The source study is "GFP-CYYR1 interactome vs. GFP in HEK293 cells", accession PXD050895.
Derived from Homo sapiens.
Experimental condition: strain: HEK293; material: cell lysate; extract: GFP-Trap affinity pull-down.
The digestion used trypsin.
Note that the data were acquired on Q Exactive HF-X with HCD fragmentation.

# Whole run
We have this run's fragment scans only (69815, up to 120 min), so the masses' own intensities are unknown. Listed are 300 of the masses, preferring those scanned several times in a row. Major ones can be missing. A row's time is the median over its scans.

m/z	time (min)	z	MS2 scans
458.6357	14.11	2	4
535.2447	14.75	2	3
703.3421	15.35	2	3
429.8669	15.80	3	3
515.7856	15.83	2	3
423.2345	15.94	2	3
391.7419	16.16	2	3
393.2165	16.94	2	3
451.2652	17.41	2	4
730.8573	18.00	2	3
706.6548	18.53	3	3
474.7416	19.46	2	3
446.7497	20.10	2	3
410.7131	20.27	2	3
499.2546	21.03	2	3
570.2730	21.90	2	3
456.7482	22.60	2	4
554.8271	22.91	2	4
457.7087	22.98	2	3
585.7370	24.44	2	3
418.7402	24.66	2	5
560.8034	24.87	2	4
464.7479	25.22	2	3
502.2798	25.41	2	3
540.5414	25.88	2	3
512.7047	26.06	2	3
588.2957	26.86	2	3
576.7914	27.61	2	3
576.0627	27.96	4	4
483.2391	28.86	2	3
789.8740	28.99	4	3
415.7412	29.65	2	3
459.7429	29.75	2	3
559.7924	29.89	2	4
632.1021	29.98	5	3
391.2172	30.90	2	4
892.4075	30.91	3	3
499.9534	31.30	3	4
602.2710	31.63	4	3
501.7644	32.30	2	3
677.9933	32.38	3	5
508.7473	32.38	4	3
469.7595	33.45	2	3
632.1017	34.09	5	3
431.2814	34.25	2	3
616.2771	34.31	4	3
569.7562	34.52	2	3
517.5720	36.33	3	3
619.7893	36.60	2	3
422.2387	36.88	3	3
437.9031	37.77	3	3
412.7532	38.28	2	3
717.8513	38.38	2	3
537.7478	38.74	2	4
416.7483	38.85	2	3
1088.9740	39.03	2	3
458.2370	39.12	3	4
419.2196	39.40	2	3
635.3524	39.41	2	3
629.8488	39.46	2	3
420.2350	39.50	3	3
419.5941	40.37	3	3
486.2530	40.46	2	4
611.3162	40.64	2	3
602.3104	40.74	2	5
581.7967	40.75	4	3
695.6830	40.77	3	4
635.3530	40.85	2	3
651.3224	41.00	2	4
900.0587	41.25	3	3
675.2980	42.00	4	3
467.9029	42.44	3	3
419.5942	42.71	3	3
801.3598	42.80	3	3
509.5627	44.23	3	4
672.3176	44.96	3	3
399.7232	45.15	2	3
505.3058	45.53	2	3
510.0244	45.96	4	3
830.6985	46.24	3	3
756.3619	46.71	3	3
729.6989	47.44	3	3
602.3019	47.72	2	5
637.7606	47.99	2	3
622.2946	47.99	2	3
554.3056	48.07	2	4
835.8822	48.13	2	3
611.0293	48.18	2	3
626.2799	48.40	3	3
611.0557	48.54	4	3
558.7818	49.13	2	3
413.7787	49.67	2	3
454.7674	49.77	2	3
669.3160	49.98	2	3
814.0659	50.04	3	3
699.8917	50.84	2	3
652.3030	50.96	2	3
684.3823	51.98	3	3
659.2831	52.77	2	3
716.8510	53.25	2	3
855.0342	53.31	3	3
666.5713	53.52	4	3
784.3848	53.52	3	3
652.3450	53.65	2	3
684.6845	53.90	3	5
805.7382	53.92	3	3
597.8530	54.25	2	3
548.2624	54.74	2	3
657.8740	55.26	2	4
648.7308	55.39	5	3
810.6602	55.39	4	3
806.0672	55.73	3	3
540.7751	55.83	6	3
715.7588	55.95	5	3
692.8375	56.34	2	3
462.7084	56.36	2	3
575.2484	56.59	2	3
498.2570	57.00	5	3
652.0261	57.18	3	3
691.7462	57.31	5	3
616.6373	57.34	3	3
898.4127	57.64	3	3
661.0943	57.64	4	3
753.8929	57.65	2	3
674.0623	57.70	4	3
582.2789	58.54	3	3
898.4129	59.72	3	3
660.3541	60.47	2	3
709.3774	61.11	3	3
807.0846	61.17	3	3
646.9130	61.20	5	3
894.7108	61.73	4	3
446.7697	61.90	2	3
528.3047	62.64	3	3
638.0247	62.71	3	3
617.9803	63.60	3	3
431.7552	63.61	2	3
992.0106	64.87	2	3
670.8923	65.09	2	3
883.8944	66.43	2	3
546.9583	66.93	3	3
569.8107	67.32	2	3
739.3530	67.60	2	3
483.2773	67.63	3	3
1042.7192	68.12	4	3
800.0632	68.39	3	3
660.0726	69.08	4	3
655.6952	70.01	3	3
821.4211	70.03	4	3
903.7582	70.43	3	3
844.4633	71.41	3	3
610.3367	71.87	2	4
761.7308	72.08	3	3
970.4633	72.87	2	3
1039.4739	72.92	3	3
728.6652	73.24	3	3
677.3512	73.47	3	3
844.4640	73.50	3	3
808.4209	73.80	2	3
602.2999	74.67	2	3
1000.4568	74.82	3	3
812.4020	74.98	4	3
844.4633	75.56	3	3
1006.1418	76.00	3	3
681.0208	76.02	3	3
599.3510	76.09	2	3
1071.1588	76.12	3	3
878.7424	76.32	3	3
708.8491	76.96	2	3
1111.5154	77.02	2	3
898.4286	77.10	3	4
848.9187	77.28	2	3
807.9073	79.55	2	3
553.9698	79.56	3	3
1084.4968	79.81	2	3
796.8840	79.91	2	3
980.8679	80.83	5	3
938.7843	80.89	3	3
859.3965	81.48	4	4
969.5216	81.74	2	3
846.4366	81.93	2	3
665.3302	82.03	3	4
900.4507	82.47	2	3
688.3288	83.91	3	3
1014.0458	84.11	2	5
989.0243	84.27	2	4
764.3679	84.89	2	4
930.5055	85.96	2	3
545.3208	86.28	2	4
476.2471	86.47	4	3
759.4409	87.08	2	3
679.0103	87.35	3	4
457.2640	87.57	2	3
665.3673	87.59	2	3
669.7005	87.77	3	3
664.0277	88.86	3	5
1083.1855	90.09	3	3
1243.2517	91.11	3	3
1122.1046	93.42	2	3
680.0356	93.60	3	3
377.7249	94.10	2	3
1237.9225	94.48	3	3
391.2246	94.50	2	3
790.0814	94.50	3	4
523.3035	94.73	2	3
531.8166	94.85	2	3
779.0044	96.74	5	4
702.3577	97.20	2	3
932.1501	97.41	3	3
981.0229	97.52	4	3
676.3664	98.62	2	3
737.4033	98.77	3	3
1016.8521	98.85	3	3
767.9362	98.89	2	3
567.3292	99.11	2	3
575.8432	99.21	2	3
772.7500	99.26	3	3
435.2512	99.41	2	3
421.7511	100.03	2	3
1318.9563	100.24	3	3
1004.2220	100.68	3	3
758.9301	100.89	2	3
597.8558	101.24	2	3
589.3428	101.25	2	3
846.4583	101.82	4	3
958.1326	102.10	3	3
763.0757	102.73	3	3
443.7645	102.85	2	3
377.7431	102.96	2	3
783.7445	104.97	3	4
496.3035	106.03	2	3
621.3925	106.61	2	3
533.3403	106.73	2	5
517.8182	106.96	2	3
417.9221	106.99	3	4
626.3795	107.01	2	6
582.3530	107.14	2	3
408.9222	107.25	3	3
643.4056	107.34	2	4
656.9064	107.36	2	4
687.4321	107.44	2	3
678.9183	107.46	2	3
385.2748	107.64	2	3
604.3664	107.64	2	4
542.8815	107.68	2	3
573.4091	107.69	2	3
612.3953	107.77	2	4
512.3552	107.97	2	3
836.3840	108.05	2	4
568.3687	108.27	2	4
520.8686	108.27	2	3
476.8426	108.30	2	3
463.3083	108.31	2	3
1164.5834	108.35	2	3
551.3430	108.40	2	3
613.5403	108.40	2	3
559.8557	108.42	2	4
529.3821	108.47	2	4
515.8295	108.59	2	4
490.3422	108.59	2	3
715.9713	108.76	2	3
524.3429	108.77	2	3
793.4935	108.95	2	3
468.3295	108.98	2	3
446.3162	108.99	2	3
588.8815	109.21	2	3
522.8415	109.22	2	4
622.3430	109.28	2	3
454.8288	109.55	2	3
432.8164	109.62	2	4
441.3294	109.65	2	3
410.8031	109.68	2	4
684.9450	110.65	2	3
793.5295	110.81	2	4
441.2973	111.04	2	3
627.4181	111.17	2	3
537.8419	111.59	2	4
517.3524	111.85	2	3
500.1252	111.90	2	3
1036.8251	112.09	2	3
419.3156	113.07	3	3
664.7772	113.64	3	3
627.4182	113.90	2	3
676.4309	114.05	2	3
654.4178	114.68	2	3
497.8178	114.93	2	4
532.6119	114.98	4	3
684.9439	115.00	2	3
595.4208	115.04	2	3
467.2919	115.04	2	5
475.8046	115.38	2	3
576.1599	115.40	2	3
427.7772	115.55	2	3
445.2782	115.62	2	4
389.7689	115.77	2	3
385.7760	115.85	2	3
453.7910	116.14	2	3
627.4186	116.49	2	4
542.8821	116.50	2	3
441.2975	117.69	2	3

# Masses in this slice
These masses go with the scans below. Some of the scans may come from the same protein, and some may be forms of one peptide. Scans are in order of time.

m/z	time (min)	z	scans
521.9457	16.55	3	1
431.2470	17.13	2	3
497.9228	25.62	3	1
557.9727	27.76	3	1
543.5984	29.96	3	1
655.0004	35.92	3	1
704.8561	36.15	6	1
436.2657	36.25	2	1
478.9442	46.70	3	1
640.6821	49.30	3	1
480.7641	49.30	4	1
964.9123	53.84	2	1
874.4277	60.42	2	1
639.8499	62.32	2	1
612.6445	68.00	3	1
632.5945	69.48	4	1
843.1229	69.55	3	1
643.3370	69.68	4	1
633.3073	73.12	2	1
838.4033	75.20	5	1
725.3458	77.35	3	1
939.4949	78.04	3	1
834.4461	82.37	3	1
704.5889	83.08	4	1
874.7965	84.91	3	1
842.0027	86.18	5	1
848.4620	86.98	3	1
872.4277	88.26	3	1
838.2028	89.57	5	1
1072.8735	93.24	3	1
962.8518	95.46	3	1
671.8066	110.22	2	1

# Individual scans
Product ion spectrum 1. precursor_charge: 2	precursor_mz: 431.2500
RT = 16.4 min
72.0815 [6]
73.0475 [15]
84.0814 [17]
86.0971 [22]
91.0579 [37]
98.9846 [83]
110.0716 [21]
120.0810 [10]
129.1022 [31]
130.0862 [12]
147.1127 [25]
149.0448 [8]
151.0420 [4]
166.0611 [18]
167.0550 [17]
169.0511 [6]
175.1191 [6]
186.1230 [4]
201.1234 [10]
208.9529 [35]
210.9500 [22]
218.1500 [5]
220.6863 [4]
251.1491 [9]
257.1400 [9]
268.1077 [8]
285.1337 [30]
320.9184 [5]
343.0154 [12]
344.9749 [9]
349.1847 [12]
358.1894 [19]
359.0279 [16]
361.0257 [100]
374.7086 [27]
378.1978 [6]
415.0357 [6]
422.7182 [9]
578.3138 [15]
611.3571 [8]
Plausible peptides: {"IHEVHVK": "95%"}
Explained peaks: 129.10 -> y1-H2O, 374.71 -> y6++, 147.11 -> y1, 86.10 -> L/I immonium, 110.07 -> H immonium, 84.08 -> K-NH3 immonium, 130.09 -> y1-NH3, 251.15 -> b2, 611.36 -> y5, 72.08 -> V immonium

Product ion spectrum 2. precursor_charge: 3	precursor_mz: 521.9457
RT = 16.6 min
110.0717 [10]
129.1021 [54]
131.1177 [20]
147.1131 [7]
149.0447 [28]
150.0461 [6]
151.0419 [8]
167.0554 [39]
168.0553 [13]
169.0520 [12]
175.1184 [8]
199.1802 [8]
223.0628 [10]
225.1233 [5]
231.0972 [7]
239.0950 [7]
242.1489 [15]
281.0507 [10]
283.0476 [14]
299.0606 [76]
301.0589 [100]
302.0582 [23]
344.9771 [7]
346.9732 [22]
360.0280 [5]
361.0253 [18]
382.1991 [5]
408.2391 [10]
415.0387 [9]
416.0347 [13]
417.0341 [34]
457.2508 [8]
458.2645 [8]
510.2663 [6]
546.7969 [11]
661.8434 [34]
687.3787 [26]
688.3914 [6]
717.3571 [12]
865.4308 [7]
Plausible peptides: {"LQTEVKEGKETSSK": "90%"}
Explained peaks: 129.10 -> y1-H2O, 661.84 -> y12++, 242.15 -> b2, 717.36 -> y13-NH3++, 546.80 -> y10++, 865.43 -> y8, 147.11 -> y1, 225.12 -> b2-NH3

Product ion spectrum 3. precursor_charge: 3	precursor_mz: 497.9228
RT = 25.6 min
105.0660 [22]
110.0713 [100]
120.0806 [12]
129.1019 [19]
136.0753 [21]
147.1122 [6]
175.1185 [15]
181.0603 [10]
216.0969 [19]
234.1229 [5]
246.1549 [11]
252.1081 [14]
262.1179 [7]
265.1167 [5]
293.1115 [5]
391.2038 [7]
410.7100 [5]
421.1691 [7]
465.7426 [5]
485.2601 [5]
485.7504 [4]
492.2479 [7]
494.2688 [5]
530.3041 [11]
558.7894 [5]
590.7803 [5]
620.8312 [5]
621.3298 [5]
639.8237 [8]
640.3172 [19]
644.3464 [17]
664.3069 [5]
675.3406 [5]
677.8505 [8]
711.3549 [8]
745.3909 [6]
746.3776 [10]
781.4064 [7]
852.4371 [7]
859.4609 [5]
Plausible peptides: {"HNFLQAHNGQGLR": "99%"}
Explained peaks: 110.07 -> H immonium, 640.32 -> b5, 644.35 -> y6, 175.12 -> y1, 252.11 -> b2, 120.08 -> F immonium, 530.30 -> y5, 746.38 -> parent++, 711.35 -> b6, 677.85 -> y12++, 492.25 -> parent-NH3+++, 781.41 -> y7, 262.12 -> internal-NF, 852.44 -> y8, 391.20 -> y7++, 234.12 -> internal-NF-CO, 621.33 -> y11++ 13C, 620.83 -> y11++

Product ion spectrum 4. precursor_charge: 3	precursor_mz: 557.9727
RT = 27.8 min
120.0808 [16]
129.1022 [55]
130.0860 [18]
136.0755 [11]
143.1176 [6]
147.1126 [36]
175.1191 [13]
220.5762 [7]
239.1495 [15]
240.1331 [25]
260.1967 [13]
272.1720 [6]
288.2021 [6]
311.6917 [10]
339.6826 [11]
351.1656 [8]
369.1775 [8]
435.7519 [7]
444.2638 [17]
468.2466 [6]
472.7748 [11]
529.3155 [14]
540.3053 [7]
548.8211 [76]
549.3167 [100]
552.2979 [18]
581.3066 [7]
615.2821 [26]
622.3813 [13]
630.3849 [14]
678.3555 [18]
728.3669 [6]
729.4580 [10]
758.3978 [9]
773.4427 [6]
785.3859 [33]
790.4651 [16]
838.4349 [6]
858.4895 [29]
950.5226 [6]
Plausible peptides: {"RGGGGTELGPPAPPRPR": "99%"}
Explained peaks: 785.39 -> b9, 615.28 -> b7, 552.30 -> parent-NH3+++, 444.26 -> y8++, 790.47 -> y7, 529.32 -> y10++, 175.12 -> y1, 622.38 -> y5, 472.77 -> y9++, 311.69 -> y5++, 758.40 -> y16++, 435.75 -> y8-NH3++, 728.37 -> b8, 773.44 -> y7-NH3, 272.17 -> y2

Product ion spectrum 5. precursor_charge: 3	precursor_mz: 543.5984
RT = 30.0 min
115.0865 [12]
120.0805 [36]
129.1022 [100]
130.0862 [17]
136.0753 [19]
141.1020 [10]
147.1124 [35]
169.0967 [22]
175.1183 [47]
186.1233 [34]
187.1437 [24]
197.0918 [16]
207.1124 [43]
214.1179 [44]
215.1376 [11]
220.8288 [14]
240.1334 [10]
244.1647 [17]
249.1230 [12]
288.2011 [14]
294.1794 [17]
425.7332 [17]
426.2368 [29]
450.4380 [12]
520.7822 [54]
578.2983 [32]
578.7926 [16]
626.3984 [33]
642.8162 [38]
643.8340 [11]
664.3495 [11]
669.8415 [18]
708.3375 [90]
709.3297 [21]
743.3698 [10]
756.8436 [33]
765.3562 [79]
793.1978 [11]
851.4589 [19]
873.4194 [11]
Plausible peptides: {"VNMEDLREQTHTR": "99%"}
Explained peaks: 708.34 -> y11++, 765.36 -> y12++, 520.78 -> y8++, 175.12 -> y1, 214.12 -> b2, 642.82 -> y10++, 186.12 -> a2, 756.84 -> y12-NH3++, 578.30 -> y9++, 197.09 -> b2-NH3, 249.12 -> y4-NH3++

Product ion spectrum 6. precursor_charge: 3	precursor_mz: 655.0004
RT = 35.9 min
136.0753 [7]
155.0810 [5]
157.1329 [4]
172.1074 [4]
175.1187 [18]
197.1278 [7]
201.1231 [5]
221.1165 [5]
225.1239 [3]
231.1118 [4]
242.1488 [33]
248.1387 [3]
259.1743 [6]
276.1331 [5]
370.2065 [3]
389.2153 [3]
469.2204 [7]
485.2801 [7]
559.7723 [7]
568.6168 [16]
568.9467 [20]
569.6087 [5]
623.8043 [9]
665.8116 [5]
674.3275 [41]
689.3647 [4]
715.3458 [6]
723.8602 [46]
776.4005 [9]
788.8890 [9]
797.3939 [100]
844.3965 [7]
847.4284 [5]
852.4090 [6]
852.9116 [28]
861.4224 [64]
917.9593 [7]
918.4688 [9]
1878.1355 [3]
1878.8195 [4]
Plausible peptides: {"GAIQFVTQYQHSSGQRR": "99%"}
Explained peaks: 797.39 -> y13++, 861.42 -> y14++, 723.86 -> y12++, 674.33 -> y11++, 242.15 -> b3, 852.91 -> y14-NH3++, 175.12 -> y1, 918.47 -> y15++ 13C, 623.80 -> y10++, 788.89 -> y13-NH3++, 559.77 -> y9++, 136.08 -> Y immonium, 917.96 -> y15++, 852.41 -> y14-H2O++, 715.35 -> b13-H2O++, 276.13 -> internal-QF, 665.81 -> y11-NH3++, 201.12 -> internal-VT, 248.14 -> internal-QF-CO, 389.22 -> internal-IQF, 370.21 -> b4

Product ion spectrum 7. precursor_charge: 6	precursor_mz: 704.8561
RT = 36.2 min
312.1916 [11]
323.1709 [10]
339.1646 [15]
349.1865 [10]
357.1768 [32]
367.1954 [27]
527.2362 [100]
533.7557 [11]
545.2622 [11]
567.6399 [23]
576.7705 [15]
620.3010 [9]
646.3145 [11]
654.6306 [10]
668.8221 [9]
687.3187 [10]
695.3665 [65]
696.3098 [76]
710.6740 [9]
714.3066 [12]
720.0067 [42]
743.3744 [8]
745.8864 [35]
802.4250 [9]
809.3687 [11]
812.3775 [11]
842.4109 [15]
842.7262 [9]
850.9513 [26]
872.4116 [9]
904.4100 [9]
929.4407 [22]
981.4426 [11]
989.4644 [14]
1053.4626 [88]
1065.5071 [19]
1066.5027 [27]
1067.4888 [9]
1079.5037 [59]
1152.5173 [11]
Plausible peptides: {"HRGQHHQQQQAAGGSESHPVPPTAPLTPLLHGEGASQQPR": "90%"}
Explained peaks: 695.37 -> y13++, 1079.50 -> b20++, 720.01 -> b20+++, 745.89 -> y14++, 367.20 -> internal-PPTA, 1066.50 -> y10, 850.95 -> y16++, 567.64 -> y16+++, 929.44 -> y9, 312.19 -> internal-PLT, 533.76 -> y10++, 981.44 -> b18++, 654.63 -> b18+++, 802.43 -> y15++, 904.41 -> b17-NH3++, 668.82 -> b11++, 872.41 -> y8, 743.37 -> y7

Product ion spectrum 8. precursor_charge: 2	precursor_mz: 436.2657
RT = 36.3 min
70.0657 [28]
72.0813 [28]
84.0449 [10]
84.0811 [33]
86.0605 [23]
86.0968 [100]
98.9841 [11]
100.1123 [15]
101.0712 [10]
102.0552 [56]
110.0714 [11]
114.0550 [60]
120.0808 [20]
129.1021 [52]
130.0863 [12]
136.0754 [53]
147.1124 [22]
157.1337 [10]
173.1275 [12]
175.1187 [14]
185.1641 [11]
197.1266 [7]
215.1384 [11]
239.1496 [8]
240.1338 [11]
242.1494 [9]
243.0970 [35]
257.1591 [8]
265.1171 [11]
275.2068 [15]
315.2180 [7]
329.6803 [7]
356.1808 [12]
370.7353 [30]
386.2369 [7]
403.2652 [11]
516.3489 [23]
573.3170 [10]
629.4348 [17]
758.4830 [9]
Plausible peptides: {"[Acetyl]-AELIQKK": "98%"}
Explained peaks: 86.10 -> L/I immonium, 114.06 -> b1, 102.06 -> E immonium, 129.10 -> y1-H2O, 243.10 -> b2, 84.08 -> K-NH3 immonium, 370.74 -> y6-H2O++, 516.35 -> y4, 86.06 -> a1, 147.11 -> y1, 629.43 -> y5, 275.21 -> y2, 356.18 -> b3, 130.09 -> y1-NH3, 403.27 -> y3, 101.07 -> Q immonium, 84.04 -> E-H2O immonium, 242.15 -> internal-IQ, 257.16 -> internal-QK, 386.24 -> y3-NH3, 315.22 -> y5++

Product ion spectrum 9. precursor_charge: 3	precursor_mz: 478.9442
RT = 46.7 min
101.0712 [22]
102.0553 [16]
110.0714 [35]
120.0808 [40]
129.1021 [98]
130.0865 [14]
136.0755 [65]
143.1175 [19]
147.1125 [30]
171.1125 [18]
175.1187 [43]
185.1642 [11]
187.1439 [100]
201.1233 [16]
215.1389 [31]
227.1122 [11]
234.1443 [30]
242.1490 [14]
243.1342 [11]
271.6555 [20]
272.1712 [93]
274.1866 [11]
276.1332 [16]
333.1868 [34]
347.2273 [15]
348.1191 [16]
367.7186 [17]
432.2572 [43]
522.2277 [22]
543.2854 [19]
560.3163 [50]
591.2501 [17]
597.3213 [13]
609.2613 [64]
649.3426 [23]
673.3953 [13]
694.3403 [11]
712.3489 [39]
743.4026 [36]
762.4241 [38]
Plausible peptides: {"AAAHLQGLIQVASR": "90%"}
Explained peaks: 560.32 -> y5, 175.12 -> y1, 432.26 -> y4, 762.42 -> b8, 110.07 -> H immonium, 333.19 -> y3, 649.34 -> b7, 101.07 -> Q immonium, 271.66 -> y5-H2O++, 543.29 -> y5-NH3, 673.40 -> y6
Another precursor seems to contribute: SRYDSIDSYLSK/3 at m/z 478.57, with 147.11 -> y1, 234.14 -> y2, 347.23 -> y3, 522.23 -> b4, 597.32 -> y5, 609.26 -> b5, 712.35 -> y6

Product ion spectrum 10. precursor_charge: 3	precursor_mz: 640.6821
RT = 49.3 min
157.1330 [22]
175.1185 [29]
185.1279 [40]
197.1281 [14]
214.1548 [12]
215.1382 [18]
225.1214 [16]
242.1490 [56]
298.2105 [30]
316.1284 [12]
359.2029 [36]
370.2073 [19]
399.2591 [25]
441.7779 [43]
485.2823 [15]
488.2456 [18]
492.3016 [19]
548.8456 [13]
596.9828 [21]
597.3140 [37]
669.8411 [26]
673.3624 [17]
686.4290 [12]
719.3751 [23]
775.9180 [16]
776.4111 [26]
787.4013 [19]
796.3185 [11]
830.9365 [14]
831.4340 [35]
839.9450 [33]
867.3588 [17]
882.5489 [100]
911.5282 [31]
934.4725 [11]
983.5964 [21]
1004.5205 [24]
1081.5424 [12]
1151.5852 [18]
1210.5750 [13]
Plausible peptides: {"IQQLVKEFFNGKEPSR": "99%"}
Explained peaks: 242.15 -> b2, 359.20 -> y3, 831.43 -> y14-NH3++, 839.95 -> y14++, 175.12 -> y1, 669.84 -> y11++, 719.38 -> y12++, 370.21 -> b3, 787.40 -> y7, 488.25 -> y4, 673.36 -> y6, 225.12 -> b2-NH3, 775.92 -> y13++, 830.94 -> y14-H2O++, 1210.58 -> y10, 214.15 -> a2, 1081.54 -> y9, 934.47 -> y8
Another precursor seems to contribute: ALLTPVAIAAGRK/2 at m/z 640.91, with 185.13 -> b2, 298.21 -> b3, 399.26 -> b4, 686.43 -> y7, 882.55 -> y9, 983.60 -> y10

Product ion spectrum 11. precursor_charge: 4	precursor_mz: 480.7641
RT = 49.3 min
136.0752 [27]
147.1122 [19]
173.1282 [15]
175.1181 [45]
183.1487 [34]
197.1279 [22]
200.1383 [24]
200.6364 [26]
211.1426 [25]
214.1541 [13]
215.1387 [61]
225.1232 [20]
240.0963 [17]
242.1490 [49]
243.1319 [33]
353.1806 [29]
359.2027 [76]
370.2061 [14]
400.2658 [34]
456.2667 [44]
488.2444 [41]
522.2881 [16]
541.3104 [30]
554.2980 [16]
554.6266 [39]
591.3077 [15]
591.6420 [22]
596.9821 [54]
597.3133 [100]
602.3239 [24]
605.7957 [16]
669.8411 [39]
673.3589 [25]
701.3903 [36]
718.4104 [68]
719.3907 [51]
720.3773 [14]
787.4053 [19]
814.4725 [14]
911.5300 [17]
Same neutral mass as scan 10, in a different charge state and at about the same time. The peaks in common include that scan's b2, b3, y1, y3, y4, y6, y7 and y11++.
Plausible peptides: {"IQQLVKEFFNGKEPSR": "99%"}
Explained peaks: 359.20 -> y3, 242.15 -> b2, 175.12 -> y1, 488.24 -> y4, 669.84 -> y11++, 353.18 -> b3-NH3, 673.36 -> y6, 225.12 -> y6+++, 787.41 -> y7, 605.80 -> y10++, 370.21 -> b3, 214.15 -> a2

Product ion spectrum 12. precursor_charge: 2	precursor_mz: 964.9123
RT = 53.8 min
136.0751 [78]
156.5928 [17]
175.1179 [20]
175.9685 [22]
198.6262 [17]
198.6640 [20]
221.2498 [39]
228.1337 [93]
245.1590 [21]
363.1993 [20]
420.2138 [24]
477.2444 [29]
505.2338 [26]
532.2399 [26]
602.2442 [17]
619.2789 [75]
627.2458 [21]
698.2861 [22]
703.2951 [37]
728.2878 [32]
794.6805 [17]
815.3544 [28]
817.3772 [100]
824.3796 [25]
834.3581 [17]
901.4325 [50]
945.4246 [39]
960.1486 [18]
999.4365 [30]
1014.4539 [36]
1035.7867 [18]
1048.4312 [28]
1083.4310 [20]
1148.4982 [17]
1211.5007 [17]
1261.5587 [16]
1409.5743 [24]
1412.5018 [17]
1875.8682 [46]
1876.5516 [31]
Plausible peptides: unassigned

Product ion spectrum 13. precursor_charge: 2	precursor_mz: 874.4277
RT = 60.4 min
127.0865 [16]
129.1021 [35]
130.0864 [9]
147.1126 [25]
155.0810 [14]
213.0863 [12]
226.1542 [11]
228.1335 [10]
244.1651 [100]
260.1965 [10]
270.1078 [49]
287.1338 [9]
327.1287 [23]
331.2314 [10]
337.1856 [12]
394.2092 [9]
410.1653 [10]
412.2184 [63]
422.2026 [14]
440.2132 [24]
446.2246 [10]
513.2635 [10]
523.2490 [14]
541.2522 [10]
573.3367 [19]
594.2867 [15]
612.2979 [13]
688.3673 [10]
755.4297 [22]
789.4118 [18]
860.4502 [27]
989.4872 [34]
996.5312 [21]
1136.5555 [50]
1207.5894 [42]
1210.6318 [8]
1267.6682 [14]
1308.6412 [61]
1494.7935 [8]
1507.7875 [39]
Plausible peptides: {"GPDGLTAFEATDNQAIK": "99%"}
Explained peaks: 412.22 -> a5, 1308.64 -> y12, 1136.56 -> y10, 270.11 -> b3, 1207.59 -> y11, 129.10 -> y1-H2O, 989.49 -> y9, 860.45 -> y8, 147.11 -> y1, 440.21 -> b5, 327.13 -> b4, 573.34 -> y5, 789.41 -> y7, 127.09 -> a2, 594.29 -> b7-H2O, 523.25 -> b6-H2O, 422.20 -> b5-H2O, 155.08 -> b2, 612.30 -> b7, 213.09 -> internal-PD, 688.37 -> y6, 260.20 -> y2, 331.23 -> y3, 130.09 -> y1-NH3

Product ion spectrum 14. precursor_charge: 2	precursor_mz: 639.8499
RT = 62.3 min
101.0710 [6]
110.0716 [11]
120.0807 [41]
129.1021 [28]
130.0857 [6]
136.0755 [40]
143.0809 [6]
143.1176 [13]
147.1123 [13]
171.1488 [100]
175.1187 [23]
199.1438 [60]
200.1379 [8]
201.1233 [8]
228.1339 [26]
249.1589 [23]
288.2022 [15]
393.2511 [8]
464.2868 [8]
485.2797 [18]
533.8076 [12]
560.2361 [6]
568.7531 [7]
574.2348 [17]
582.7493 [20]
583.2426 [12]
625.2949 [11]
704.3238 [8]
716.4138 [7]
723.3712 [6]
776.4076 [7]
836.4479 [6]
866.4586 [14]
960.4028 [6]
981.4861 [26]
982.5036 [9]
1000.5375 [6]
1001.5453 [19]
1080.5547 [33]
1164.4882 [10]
Plausible peptides: {"VVVDSDSLAFVK": "99%"}
Explained peaks: 171.15 -> a2, 199.14 -> b2, 120.08 -> F immonium, 1080.55 -> y10, 129.10 -> y1-H2O, 981.49 -> y9, 866.46 -> y8, 147.11 -> y1, 201.12 -> internal-SL, 393.25 -> y3, 464.29 -> y4, 130.09 -> y1-NH3

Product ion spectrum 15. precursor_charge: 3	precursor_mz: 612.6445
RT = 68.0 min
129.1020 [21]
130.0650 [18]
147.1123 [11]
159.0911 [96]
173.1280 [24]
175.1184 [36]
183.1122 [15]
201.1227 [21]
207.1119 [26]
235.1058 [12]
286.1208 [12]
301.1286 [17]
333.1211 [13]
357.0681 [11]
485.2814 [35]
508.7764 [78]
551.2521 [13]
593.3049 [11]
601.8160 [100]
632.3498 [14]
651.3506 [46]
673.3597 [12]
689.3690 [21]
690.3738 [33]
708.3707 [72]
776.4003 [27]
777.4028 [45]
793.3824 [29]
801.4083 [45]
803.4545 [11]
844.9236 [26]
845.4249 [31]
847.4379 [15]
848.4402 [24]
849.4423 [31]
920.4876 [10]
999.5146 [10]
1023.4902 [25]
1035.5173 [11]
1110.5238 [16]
Plausible peptides: {"FSWNVWPSSRLEATR": "99%"}
Explained peaks: 601.82 -> y10++, 159.09 -> W immonium, 508.78 -> y9++, 708.37 -> y12++, 651.35 -> y11++, 801.41 -> y13++, 175.12 -> y1, 845.42 -> y14++ 13C, 207.11 -> a2, 844.92 -> y14++, 301.13 -> internal-WN, 235.11 -> b2, 593.30 -> y10-NH3++, 999.51 -> y9-NH3

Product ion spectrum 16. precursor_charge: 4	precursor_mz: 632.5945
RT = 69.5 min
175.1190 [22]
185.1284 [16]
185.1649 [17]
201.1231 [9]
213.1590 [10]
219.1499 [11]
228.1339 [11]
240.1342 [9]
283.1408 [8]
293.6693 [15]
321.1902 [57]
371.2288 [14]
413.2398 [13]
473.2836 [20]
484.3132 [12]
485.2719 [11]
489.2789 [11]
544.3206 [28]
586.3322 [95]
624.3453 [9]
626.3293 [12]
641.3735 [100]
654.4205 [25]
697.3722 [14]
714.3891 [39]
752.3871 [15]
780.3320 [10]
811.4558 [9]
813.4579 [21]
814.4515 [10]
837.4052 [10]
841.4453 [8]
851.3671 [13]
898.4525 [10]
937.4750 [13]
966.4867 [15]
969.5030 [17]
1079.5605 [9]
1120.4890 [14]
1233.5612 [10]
Plausible peptides: {"AVIEKIPEDDKPSFFGLPANIAR": "90%"}
Explained peaks: 641.37 -> y6, 321.19 -> y6++, 544.32 -> y5, 654.42 -> b6, 175.12 -> y1, 473.28 -> y4, 371.23 -> internal-IEK, 937.48 -> y17++, 413.24 -> b4, 484.31 -> internal-IEKI, 624.35 -> y6-NH3, 283.14 -> internal-PAN

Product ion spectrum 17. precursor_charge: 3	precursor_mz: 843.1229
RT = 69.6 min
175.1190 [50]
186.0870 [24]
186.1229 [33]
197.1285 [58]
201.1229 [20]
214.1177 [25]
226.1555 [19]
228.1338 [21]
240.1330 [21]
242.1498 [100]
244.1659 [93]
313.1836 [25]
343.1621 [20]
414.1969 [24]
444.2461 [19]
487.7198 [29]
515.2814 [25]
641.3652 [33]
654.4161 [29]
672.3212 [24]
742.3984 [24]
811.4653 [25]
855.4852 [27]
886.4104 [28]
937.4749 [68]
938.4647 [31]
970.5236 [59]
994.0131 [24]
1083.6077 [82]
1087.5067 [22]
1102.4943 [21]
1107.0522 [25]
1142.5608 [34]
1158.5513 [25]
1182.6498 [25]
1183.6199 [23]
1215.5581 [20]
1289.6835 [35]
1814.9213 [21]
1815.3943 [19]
The same neutral mass as scan 16, in a different charge state and at about the same time. Shared peaks include scan 16's b6, y1, y6 and y17++.
Plausible peptides: {"AVIEKIPEDDKPSFFGLPANIAR": "90%"}
Explained peaks: 937.47 -> y17++, 175.12 -> y1, 1289.68 -> y12, 641.37 -> y6, 654.42 -> b6, 811.47 -> y8, 994.01 -> y18++
Another precursor seems to contribute: AAVAGEDGRM[Oxidation]IAGQVLDINLAAEPK/3 at m/z 842.44, with 242.15 -> b3, 244.17 -> y2, 313.18 -> b4, 444.25 -> y4, 515.28 -> y5, 855.49 -> y8, 1158.55 -> b12

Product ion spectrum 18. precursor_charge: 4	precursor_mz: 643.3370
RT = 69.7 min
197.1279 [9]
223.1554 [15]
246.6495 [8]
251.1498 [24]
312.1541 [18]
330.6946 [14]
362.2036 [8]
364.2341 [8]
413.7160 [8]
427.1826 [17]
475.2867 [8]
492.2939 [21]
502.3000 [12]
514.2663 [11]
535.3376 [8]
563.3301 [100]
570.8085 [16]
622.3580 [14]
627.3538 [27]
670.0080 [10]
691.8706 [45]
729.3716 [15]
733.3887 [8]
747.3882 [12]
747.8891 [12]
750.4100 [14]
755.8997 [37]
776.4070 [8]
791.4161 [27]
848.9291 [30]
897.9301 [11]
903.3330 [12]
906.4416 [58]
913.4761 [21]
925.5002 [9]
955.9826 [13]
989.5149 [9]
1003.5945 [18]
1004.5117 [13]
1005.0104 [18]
Plausible peptides: {"HLLQAPVDDAQEILHSRFPMPR": "99%"}
Explained peaks: 563.33 -> b5, 906.44 -> y15++, 691.87 -> y11++, 755.90 -> y12++, 848.93 -> y14++, 627.35 -> y10++, 791.42 -> y13++, 251.15 -> b2, 492.29 -> b4, 1005.01 -> y17++ 13C, 312.15 -> internal-PVD, 427.18 -> internal-PVDD, 570.81 -> y9++, 223.16 -> a2, 330.69 -> b6++, 955.98 -> y16++, 1004.51 -> y17++, 747.89 -> y12-NH3++ 13C, 747.39 -> y12-NH3++, 897.93 -> y15-NH3++, 514.27 -> y8++, 670.01 -> y17+++, 989.51 -> b9, 197.13 -> internal-PV, 246.65 -> b4++, 364.23 -> b3, 535.34 -> a5
Another precursor seems to contribute: GNHM[Oxidation]DFGQLYQFLNTK/3 at m/z 643.64, with 362.20 -> y3, 475.29 -> y4, 622.36 -> y5, 750.41 -> y6, 913.48 -> y7

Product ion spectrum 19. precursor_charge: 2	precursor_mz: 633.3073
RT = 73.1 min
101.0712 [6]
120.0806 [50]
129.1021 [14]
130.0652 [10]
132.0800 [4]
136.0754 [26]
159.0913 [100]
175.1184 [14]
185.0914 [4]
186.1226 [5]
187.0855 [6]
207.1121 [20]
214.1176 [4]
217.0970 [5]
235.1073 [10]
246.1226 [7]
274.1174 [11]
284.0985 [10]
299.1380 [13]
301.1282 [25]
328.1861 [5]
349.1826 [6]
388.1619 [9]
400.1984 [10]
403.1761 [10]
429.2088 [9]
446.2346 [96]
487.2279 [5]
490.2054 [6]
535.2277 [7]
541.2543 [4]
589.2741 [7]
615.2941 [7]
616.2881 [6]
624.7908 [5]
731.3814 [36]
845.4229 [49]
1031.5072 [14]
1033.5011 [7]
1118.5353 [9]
Plausible peptides: {"FSWNVWPSSR": "99%"}
Explained peaks: 159.09 -> W immonium, 446.23 -> y4, 120.08 -> F immonium, 845.42 -> y7, 731.38 -> y6, 301.13 -> internal-WN, 207.11 -> a2, 1031.51 -> y8, 175.12 -> y1, 274.12 -> internal-SW, 235.11 -> b2, 403.18 -> b3-H2O, 400.20 -> internal-WNV, 429.21 -> y4-NH3, 388.16 -> internal-SWN, 1118.54 -> y9, 535.23 -> b4, 246.12 -> internal-SW-CO, 349.18 -> y3, 616.29 -> b5-H2O, 186.12 -> internal-NV-CO, 487.23 -> internal-SWNV, 624.79 -> parent-NH3++, 217.10 -> b2-H2O, 214.12 -> internal-NV, 185.09 -> internal-PS

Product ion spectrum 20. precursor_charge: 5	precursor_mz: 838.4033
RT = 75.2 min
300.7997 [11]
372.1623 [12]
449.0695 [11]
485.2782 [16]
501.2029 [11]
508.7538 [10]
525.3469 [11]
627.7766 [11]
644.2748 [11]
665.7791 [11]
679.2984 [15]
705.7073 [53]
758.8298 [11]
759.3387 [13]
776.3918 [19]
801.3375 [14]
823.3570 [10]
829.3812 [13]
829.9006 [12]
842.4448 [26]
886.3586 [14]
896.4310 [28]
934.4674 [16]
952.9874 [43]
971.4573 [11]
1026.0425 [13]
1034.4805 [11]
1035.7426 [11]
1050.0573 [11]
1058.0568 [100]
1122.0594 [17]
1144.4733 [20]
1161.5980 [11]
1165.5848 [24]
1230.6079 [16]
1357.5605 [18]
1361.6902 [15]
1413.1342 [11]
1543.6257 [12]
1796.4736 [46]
Plausible peptides: {"VNPSQTHNNMYAWGQESGAPILTDDVSLQVFM[Oxidation]DHLKK picked at isotope +1": "20%", "VNPSQTHN[Deamidated]NMYAWGQESGAPILTDDVSLQVFM[Oxidation]DHLKK": "10%", "VN[Deamidated]PSQTHNNMYAWGQESGAPILTDDVSLQVFM[Oxidation]DHLKK": "10%", "VNPSQ[Deamidated]THNNMYAWGQESGAPILTDDVSLQVFM[Oxidation]DHLKK": "5%"}
Explained peaks, assuming the first: 1058.06 -> y18++, 705.71 -> y18+++, 952.99 -> y16++, 896.43 -> y15++, 1165.58 -> y21++, 934.47 -> y7, 679.30 -> b12++, 372.16 -> internal-WGQ, 501.20 -> internal-WGQE, 1161.60 -> y9, 525.35 -> y4, 508.75 -> y8-NH3++

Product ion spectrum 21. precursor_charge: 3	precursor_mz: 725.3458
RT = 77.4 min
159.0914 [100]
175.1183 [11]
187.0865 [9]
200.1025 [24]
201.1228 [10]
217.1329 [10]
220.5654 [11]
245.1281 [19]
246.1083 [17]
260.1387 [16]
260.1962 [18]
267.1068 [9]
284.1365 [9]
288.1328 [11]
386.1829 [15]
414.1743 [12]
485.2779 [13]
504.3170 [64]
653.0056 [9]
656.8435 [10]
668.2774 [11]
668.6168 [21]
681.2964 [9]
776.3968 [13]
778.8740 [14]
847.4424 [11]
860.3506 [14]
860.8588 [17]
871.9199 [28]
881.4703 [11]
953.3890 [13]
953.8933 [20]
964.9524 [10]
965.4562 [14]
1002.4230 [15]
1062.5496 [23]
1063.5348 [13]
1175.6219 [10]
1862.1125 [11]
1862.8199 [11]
Plausible peptides: {"SGTWWDEHLSEENVPFIK": "90%"}
Explained peaks: 159.09 -> W immonium, 504.32 -> y4, 871.92 -> y14++, 1062.55 -> y9, 245.13 -> internal-PF, 260.20 -> y2, 246.11 -> b3, 260.14 -> internal-TW-CO, 965.46 -> y15++ 13C, 778.87 -> y13++, 414.17 -> b4-H2O, 288.13 -> internal-TW, 217.13 -> internal-PF-CO, 201.12 -> internal-LS, 656.84 -> y11++, 1175.62 -> y10, 964.95 -> y15++, 267.11 -> internal-EH

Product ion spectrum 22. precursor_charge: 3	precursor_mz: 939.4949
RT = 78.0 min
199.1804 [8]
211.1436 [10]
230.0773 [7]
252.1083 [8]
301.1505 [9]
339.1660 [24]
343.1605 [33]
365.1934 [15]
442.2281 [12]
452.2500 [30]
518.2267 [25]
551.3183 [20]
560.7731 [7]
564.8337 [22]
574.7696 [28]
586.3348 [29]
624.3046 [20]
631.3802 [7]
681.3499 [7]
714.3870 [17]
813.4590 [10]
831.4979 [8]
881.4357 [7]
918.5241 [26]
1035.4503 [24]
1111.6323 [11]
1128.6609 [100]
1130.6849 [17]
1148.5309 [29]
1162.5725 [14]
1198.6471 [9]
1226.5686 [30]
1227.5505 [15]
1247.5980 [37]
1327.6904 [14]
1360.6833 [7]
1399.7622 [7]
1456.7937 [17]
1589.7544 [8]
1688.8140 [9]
Plausible peptides: {"NHLPQDSQDLVLGGDVPISSIQATIAK": "90%"}
Explained peaks: 1128.66 -> y11, 1247.60 -> b11, 343.16 -> internal-LGGD, 1148.53 -> b10, 574.77 -> b10++, 918.52 -> y9, 518.23 -> b9++, 1035.45 -> b9, 564.83 -> y11++, 624.30 -> b11++, 1456.79 -> y15, 365.19 -> b3, 1111.63 -> y11-NH3, 211.14 -> internal-LP, 1688.81 -> b16, 301.15 -> internal-QAT, 252.11 -> b2, 1589.75 -> b15, 831.50 -> y8, 631.38 -> y6, 1360.68 -> b12, 230.08 -> internal-GGD

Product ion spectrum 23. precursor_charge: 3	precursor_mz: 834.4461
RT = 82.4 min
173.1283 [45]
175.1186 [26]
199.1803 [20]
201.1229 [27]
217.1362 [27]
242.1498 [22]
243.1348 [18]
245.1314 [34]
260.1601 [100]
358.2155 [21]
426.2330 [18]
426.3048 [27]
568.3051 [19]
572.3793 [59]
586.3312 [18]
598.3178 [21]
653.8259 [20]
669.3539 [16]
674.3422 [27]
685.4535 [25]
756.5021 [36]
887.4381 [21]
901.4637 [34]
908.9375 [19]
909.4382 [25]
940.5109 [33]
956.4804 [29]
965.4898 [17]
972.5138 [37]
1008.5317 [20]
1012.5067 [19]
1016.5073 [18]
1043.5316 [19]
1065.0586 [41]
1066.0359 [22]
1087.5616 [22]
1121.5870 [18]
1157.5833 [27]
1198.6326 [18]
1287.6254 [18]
Plausible peptides: {"TVKGPDGLTAFEATDNQAIKALLQ": "90%"}
Explained peaks: 260.16 -> y2, 572.38 -> y5, 173.13 -> a2, 1065.06 -> b21++, 756.50 -> y7, 940.51 -> b10, 956.48 -> b19-H2O++, 201.12 -> b2, 426.30 -> internal-IKAL, 685.45 -> y6, 909.44 -> b18++ 13C, 242.15 -> b5++, 1087.56 -> b11, 598.32 -> b6, 908.94 -> b18++, 1121.59 -> b22++, 426.23 -> b9-H2O++, 243.13 -> y2-NH3, 965.49 -> b19++

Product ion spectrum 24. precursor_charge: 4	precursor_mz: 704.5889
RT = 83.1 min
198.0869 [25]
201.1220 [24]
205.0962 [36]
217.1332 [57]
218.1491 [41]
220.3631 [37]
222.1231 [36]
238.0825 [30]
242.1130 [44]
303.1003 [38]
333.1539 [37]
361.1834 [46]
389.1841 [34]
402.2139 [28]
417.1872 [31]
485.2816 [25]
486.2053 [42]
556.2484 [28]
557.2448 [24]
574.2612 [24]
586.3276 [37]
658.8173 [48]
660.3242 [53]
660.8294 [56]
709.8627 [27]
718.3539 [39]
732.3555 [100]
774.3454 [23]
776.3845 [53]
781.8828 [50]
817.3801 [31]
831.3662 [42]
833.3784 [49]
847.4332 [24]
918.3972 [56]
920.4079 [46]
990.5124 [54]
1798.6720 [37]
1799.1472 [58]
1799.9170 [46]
Plausible peptides: {"SGPFGQVFRPDNFIFGQCGAGNNWAK picked at isotope +1": "90%"}
Explained peaks: 781.88 -> b14++, 361.18 -> a4, 920.41 -> y9, 242.11 -> b3, 486.21 -> internal-NNWA, 218.15 -> y2, 333.15 -> internal-FGQ, 389.18 -> b4, 817.38 -> y8, 556.25 -> b6-H2O, 574.26 -> b6, 557.24 -> b6-NH3, 201.12 -> y2-NH3

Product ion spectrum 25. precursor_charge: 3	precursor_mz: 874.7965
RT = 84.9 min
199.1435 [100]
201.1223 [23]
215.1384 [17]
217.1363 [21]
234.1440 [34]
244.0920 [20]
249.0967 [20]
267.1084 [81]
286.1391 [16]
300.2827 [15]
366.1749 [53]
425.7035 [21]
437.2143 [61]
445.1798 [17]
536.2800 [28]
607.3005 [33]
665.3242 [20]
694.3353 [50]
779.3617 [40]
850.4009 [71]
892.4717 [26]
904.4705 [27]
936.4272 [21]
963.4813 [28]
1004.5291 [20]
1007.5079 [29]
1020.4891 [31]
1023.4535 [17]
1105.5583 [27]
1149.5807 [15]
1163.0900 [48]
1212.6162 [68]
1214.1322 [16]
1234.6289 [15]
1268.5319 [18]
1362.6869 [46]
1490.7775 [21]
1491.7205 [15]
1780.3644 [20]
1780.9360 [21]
Plausible peptides: {"VVVDSDSLAFVKGAQVDFSQELIR": "90%"}
Explained peaks: 199.14 -> b2, 1212.62 -> y22++, 1163.09 -> y21++, 1362.69 -> y12, 1007.51 -> y8, 1105.56 -> y20++, 904.47 -> y16++, 892.47 -> y7, 1490.78 -> y13, 1004.53 -> y18++, 1234.63 -> y10

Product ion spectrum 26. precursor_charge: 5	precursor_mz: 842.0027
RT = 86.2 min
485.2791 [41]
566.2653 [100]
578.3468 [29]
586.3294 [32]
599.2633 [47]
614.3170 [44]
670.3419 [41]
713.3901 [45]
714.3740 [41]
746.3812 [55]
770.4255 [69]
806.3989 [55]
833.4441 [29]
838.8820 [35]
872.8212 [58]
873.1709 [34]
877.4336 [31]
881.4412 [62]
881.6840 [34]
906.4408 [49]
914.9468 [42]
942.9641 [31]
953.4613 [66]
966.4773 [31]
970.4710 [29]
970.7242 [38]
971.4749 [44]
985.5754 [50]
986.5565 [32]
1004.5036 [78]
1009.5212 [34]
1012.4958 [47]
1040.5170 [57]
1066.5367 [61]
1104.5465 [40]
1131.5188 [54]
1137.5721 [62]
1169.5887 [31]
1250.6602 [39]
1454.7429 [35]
Plausible peptides: {"SGYQDM[Oxidation]PEYENFRHLLQAPVDDAQEILHSRFPMPR picked at isotope +3": "45%", "SGYQDMPEYENFRHLLQAPVDDAQEILHSRFPM[Oxidation]PR picked at isotope +3": "5%"}
The peaks do not settle the modification site.
Explained peaks, assuming the first: 1004.50 -> y17++, 906.44 -> y15++, 1009.52 -> y8-H2O

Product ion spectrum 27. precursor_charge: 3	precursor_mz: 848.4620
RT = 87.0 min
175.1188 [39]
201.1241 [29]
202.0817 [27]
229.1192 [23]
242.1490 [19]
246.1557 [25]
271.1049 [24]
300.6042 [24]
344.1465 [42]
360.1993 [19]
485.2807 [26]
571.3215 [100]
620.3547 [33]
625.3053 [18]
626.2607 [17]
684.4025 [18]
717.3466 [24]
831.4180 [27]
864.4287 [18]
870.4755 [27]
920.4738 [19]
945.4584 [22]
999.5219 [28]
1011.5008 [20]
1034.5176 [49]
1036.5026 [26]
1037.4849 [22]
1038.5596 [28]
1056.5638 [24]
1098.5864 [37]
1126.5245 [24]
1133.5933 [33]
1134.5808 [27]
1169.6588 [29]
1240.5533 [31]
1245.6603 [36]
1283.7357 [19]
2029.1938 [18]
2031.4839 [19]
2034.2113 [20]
Plausible peptides: {"KQLAQDTGLTILQVNNWFINAR": "90%"}
Explained peaks: 1034.52 -> y8, 175.12 -> y1, 620.35 -> y5, 1133.59 -> y9, 1169.66 -> b11, 1038.56 -> b10-H2O, 246.16 -> y2, 1056.56 -> b10, 920.47 -> y7, 360.20 -> y3

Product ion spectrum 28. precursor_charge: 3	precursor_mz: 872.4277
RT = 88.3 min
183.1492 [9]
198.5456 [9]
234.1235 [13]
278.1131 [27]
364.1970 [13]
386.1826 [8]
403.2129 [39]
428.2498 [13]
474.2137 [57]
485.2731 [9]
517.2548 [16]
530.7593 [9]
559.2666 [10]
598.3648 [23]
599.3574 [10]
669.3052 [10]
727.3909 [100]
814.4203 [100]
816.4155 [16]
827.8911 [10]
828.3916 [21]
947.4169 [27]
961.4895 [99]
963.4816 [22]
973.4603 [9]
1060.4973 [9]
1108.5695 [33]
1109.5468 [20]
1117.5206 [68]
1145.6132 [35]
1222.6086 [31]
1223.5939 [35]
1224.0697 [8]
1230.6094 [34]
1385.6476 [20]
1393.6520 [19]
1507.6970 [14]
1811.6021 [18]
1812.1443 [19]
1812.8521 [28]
Plausible peptides: {"GLPYRATENDIYNFFSPLNPMR": "90%"}
Explained peaks: 814.42 -> y7, 727.39 -> y6, 961.49 -> y8, 1117.52 -> b10, 403.21 -> y3, 1230.61 -> b11, 1108.57 -> y9, 1222.61 -> y10, 278.11 -> internal-YN, 1385.65 -> y11, 1393.65 -> b12, 517.25 -> y4, 1507.70 -> b13, 364.20 -> y6++, 827.89 -> b14++, 559.27 -> b10++, 386.18 -> y3-NH3

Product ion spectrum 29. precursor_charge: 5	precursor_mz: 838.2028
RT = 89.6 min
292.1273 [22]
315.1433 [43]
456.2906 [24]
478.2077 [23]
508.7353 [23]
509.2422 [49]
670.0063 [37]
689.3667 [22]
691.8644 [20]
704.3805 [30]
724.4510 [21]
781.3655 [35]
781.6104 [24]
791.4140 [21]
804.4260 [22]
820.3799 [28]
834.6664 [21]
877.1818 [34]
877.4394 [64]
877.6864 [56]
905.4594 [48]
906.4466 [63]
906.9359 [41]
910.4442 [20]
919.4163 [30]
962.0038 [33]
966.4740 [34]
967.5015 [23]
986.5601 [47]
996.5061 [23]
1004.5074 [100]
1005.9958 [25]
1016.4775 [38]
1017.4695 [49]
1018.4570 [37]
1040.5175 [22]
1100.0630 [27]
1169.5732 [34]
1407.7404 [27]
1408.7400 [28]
Against scan 18, this peptide measures about 1616.66 Da heavier. Shared peaks include that scan's y11++, y13++, y15++, y17++ and y17+++.
Plausible peptides: {"SGYQDMPEYENFRHLLQAPVDDAQEILHSRFPMPR": "60%"}
Explained peaks: 1004.51 -> y17++, 906.45 -> y15++, 1016.48 -> b26+++, 670.01 -> y17+++, 996.51 -> y25+++, 791.41 -> y13++, 691.86 -> y11++

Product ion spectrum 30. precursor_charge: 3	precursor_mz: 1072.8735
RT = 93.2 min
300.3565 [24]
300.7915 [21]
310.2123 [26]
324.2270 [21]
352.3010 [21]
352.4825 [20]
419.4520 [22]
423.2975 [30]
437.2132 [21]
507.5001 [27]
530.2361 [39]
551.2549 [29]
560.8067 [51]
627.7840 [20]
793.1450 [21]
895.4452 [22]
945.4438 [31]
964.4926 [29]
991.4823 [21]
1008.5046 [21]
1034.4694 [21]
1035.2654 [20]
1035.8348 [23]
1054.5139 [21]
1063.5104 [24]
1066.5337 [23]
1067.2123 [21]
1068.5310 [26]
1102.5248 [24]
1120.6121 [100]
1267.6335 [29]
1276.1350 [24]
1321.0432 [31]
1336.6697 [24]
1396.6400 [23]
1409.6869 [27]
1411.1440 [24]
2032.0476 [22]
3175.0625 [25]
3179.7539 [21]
Plausible peptides: {"LPLVVEDFVKDSGACFSASEPDAVHVVLDR picked at isotope +2": "60%"}
Explained peaks: 1120.61 -> y10, 560.81 -> y10++, 423.30 -> b4, 310.21 -> internal-PLV, 1336.67 -> y12, 1066.53 -> parent-NH3+++, 1396.64 -> y26++, 895.45 -> b17-H2O++, 324.23 -> b3

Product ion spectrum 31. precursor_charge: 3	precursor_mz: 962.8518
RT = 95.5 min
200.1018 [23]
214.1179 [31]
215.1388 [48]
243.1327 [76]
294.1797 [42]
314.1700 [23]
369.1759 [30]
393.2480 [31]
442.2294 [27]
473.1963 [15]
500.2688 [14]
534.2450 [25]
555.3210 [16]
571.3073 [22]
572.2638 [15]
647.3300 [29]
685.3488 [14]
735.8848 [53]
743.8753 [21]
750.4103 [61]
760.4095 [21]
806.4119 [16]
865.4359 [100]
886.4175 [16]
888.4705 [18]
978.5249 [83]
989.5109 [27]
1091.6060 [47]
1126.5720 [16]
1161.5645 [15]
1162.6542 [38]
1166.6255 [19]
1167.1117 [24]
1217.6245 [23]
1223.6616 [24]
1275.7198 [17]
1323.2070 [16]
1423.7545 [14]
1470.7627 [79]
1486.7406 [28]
Plausible peptides: {"LEAQLTENNIVKEELALLDGSNVVFK": "99%"}
Explained peaks: 865.44 -> y8, 978.52 -> y9, 243.13 -> b2, 750.41 -> y7, 215.14 -> a2, 1091.61 -> y10, 294.18 -> y2, 1162.65 -> y11, 214.12 -> internal-NV, 393.25 -> y3, 442.23 -> b4, 314.17 -> b3, 200.10 -> internal-AQ, 1166.63 -> y21++, 1275.72 -> y12, 1126.57 -> b10, 806.41 -> b14++, 500.27 -> internal-KEEL

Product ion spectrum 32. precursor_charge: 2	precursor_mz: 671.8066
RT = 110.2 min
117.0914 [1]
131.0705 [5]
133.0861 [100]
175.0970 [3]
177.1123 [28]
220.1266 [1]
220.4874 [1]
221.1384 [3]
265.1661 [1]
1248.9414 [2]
Plausible peptides: unidentified

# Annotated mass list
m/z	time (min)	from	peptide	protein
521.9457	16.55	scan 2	LQTEVKEGKETSSK	SPDL1
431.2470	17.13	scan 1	IHEVHVK	FOXRED1
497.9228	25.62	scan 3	HNFLQAHNGQGLR	PTPN23
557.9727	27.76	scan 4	RGGGGTELGPPAPPRPR	MEPCE
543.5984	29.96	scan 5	VNMEDLREQTHTR	SEPTIN6 (or a close relative)
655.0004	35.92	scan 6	GAIQFVTQYQHSSGQRR	SEC23A
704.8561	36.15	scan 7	HRGQHHQQQQAAGGSESHPVPPTAPLTPLLHGEGASQQPR	MEPCE
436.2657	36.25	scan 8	[Acetyl]-AELIQKK	PFDN6 (or a close relative)
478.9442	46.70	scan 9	AAAHLQGLIQVASR	ACBD6
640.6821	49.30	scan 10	IQQLVKEFFNGKEPSR	HSPA5
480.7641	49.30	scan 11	IQQLVKEFFNGKEPSR	HSPA5
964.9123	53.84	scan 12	unassigned	-
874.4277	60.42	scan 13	GPDGLTAFEATDNQAIK	MTPN
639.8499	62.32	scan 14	VVVDSDSLAFVK	ISCA2
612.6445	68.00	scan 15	FSWNVWPSSRLEATR	SEC23A (or a close relative)
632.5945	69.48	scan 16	AVIEKIPEDDKPSFFGLPANIAR	DYNC2H1
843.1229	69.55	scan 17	AVIEKIPEDDKPSFFGLPANIAR	DYNC2H1
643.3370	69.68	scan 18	HLLQAPVDDAQEILHSRFPMPR	SEC23A
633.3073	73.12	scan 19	FSWNVWPSSR	SEC23A (or a close relative)
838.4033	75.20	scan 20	VNPSQTHNNMYAWGQESGAPILTDDVSLQVFM[Oxidation]DHLKK picked at isotope +1 (only a guess)	SEC23A, if the peptide is right
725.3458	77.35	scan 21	SGTWWDEHLSEENVPFIK	MRPL3
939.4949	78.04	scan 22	NHLPQDSQDLVLGGDVPISSIQATIAK	PTPN23
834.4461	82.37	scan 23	TVKGPDGLTAFEATDNQAIKALLQ	MTPN
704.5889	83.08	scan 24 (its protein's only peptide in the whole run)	SGPFGQVFRPDNFIFGQCGAGNNWAK picked at isotope +1	TUBB8 (rests on one peptide)
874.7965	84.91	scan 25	VVVDSDSLAFVKGAQVDFSQELIR	ISCA2
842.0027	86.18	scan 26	SGYQDM[Oxidation]PEYENFRHLLQAPVDDAQEILHSRFPMPR picked at isotope +3 (only a guess)	SEC23A, if the peptide is right
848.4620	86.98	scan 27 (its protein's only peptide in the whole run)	KQLAQDTGLTILQVNNWFINAR	MEIS3P1 (or a close relative) (rests on one peptide)
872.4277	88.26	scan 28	GLPYRATENDIYNFFSPLNPMR	HNRNPH2
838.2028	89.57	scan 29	SGYQDMPEYENFRHLLQAPVDDAQEILHSRFPMPR (uncertain)	SEC23A, if the peptide is right
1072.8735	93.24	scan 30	LPLVVEDFVKDSGACFSASEPDAVHVVLDR picked at isotope +2 (uncertain)	GATD1, if the peptide is right
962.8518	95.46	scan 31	LEAQLTENNIVKEELALLDGSNVVFK	PFDN6
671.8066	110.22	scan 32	unassigned	-

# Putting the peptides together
- Scans 3 and 22: 2 peptides of Tyrosine-protein phosphatase non-receptor type 23 (PTPN23, Q9H3S7). These scans cover residues 1478-1504 and 1603-1615 of its 1636 residues.
- Scans 4 and 7: 2 peptides of 7SK snRNA methylphosphate capping enzyme (MEPCE, Q7L2J0). These scans cover residues 117-133 and 265-304 of its 689 residues.
- Scans 6, 15, 18 and 19: 4 peptides of Protein transport protein Sec23A (SEC23A, Q15436). These scans cover residues 19-33, 477-493 and 683-704 of its 765 residues. 2 of the peptides could also come from a close relative. Scans 20, 26 and 29 may belong here too.
- Scans 8 and 31: 2 peptides of Prefoldin subunit 6 (PFDN6, O15212). These scans cover residues 2-8 and 33-58 of its 129 residues. 1 of the peptides could also come from a close relative.
- Scans 13 and 23: 2 peptides of Myotrophin (MTPN, P58546). These scans cover residues 95-118 of its 118 residues.
- Scans 14 and 25: 2 peptides of Iron-sulfur cluster assembly 2 homolog, mitochondrial (ISCA2, Q86U28). These scans cover residues 106-129 of its 154 residues.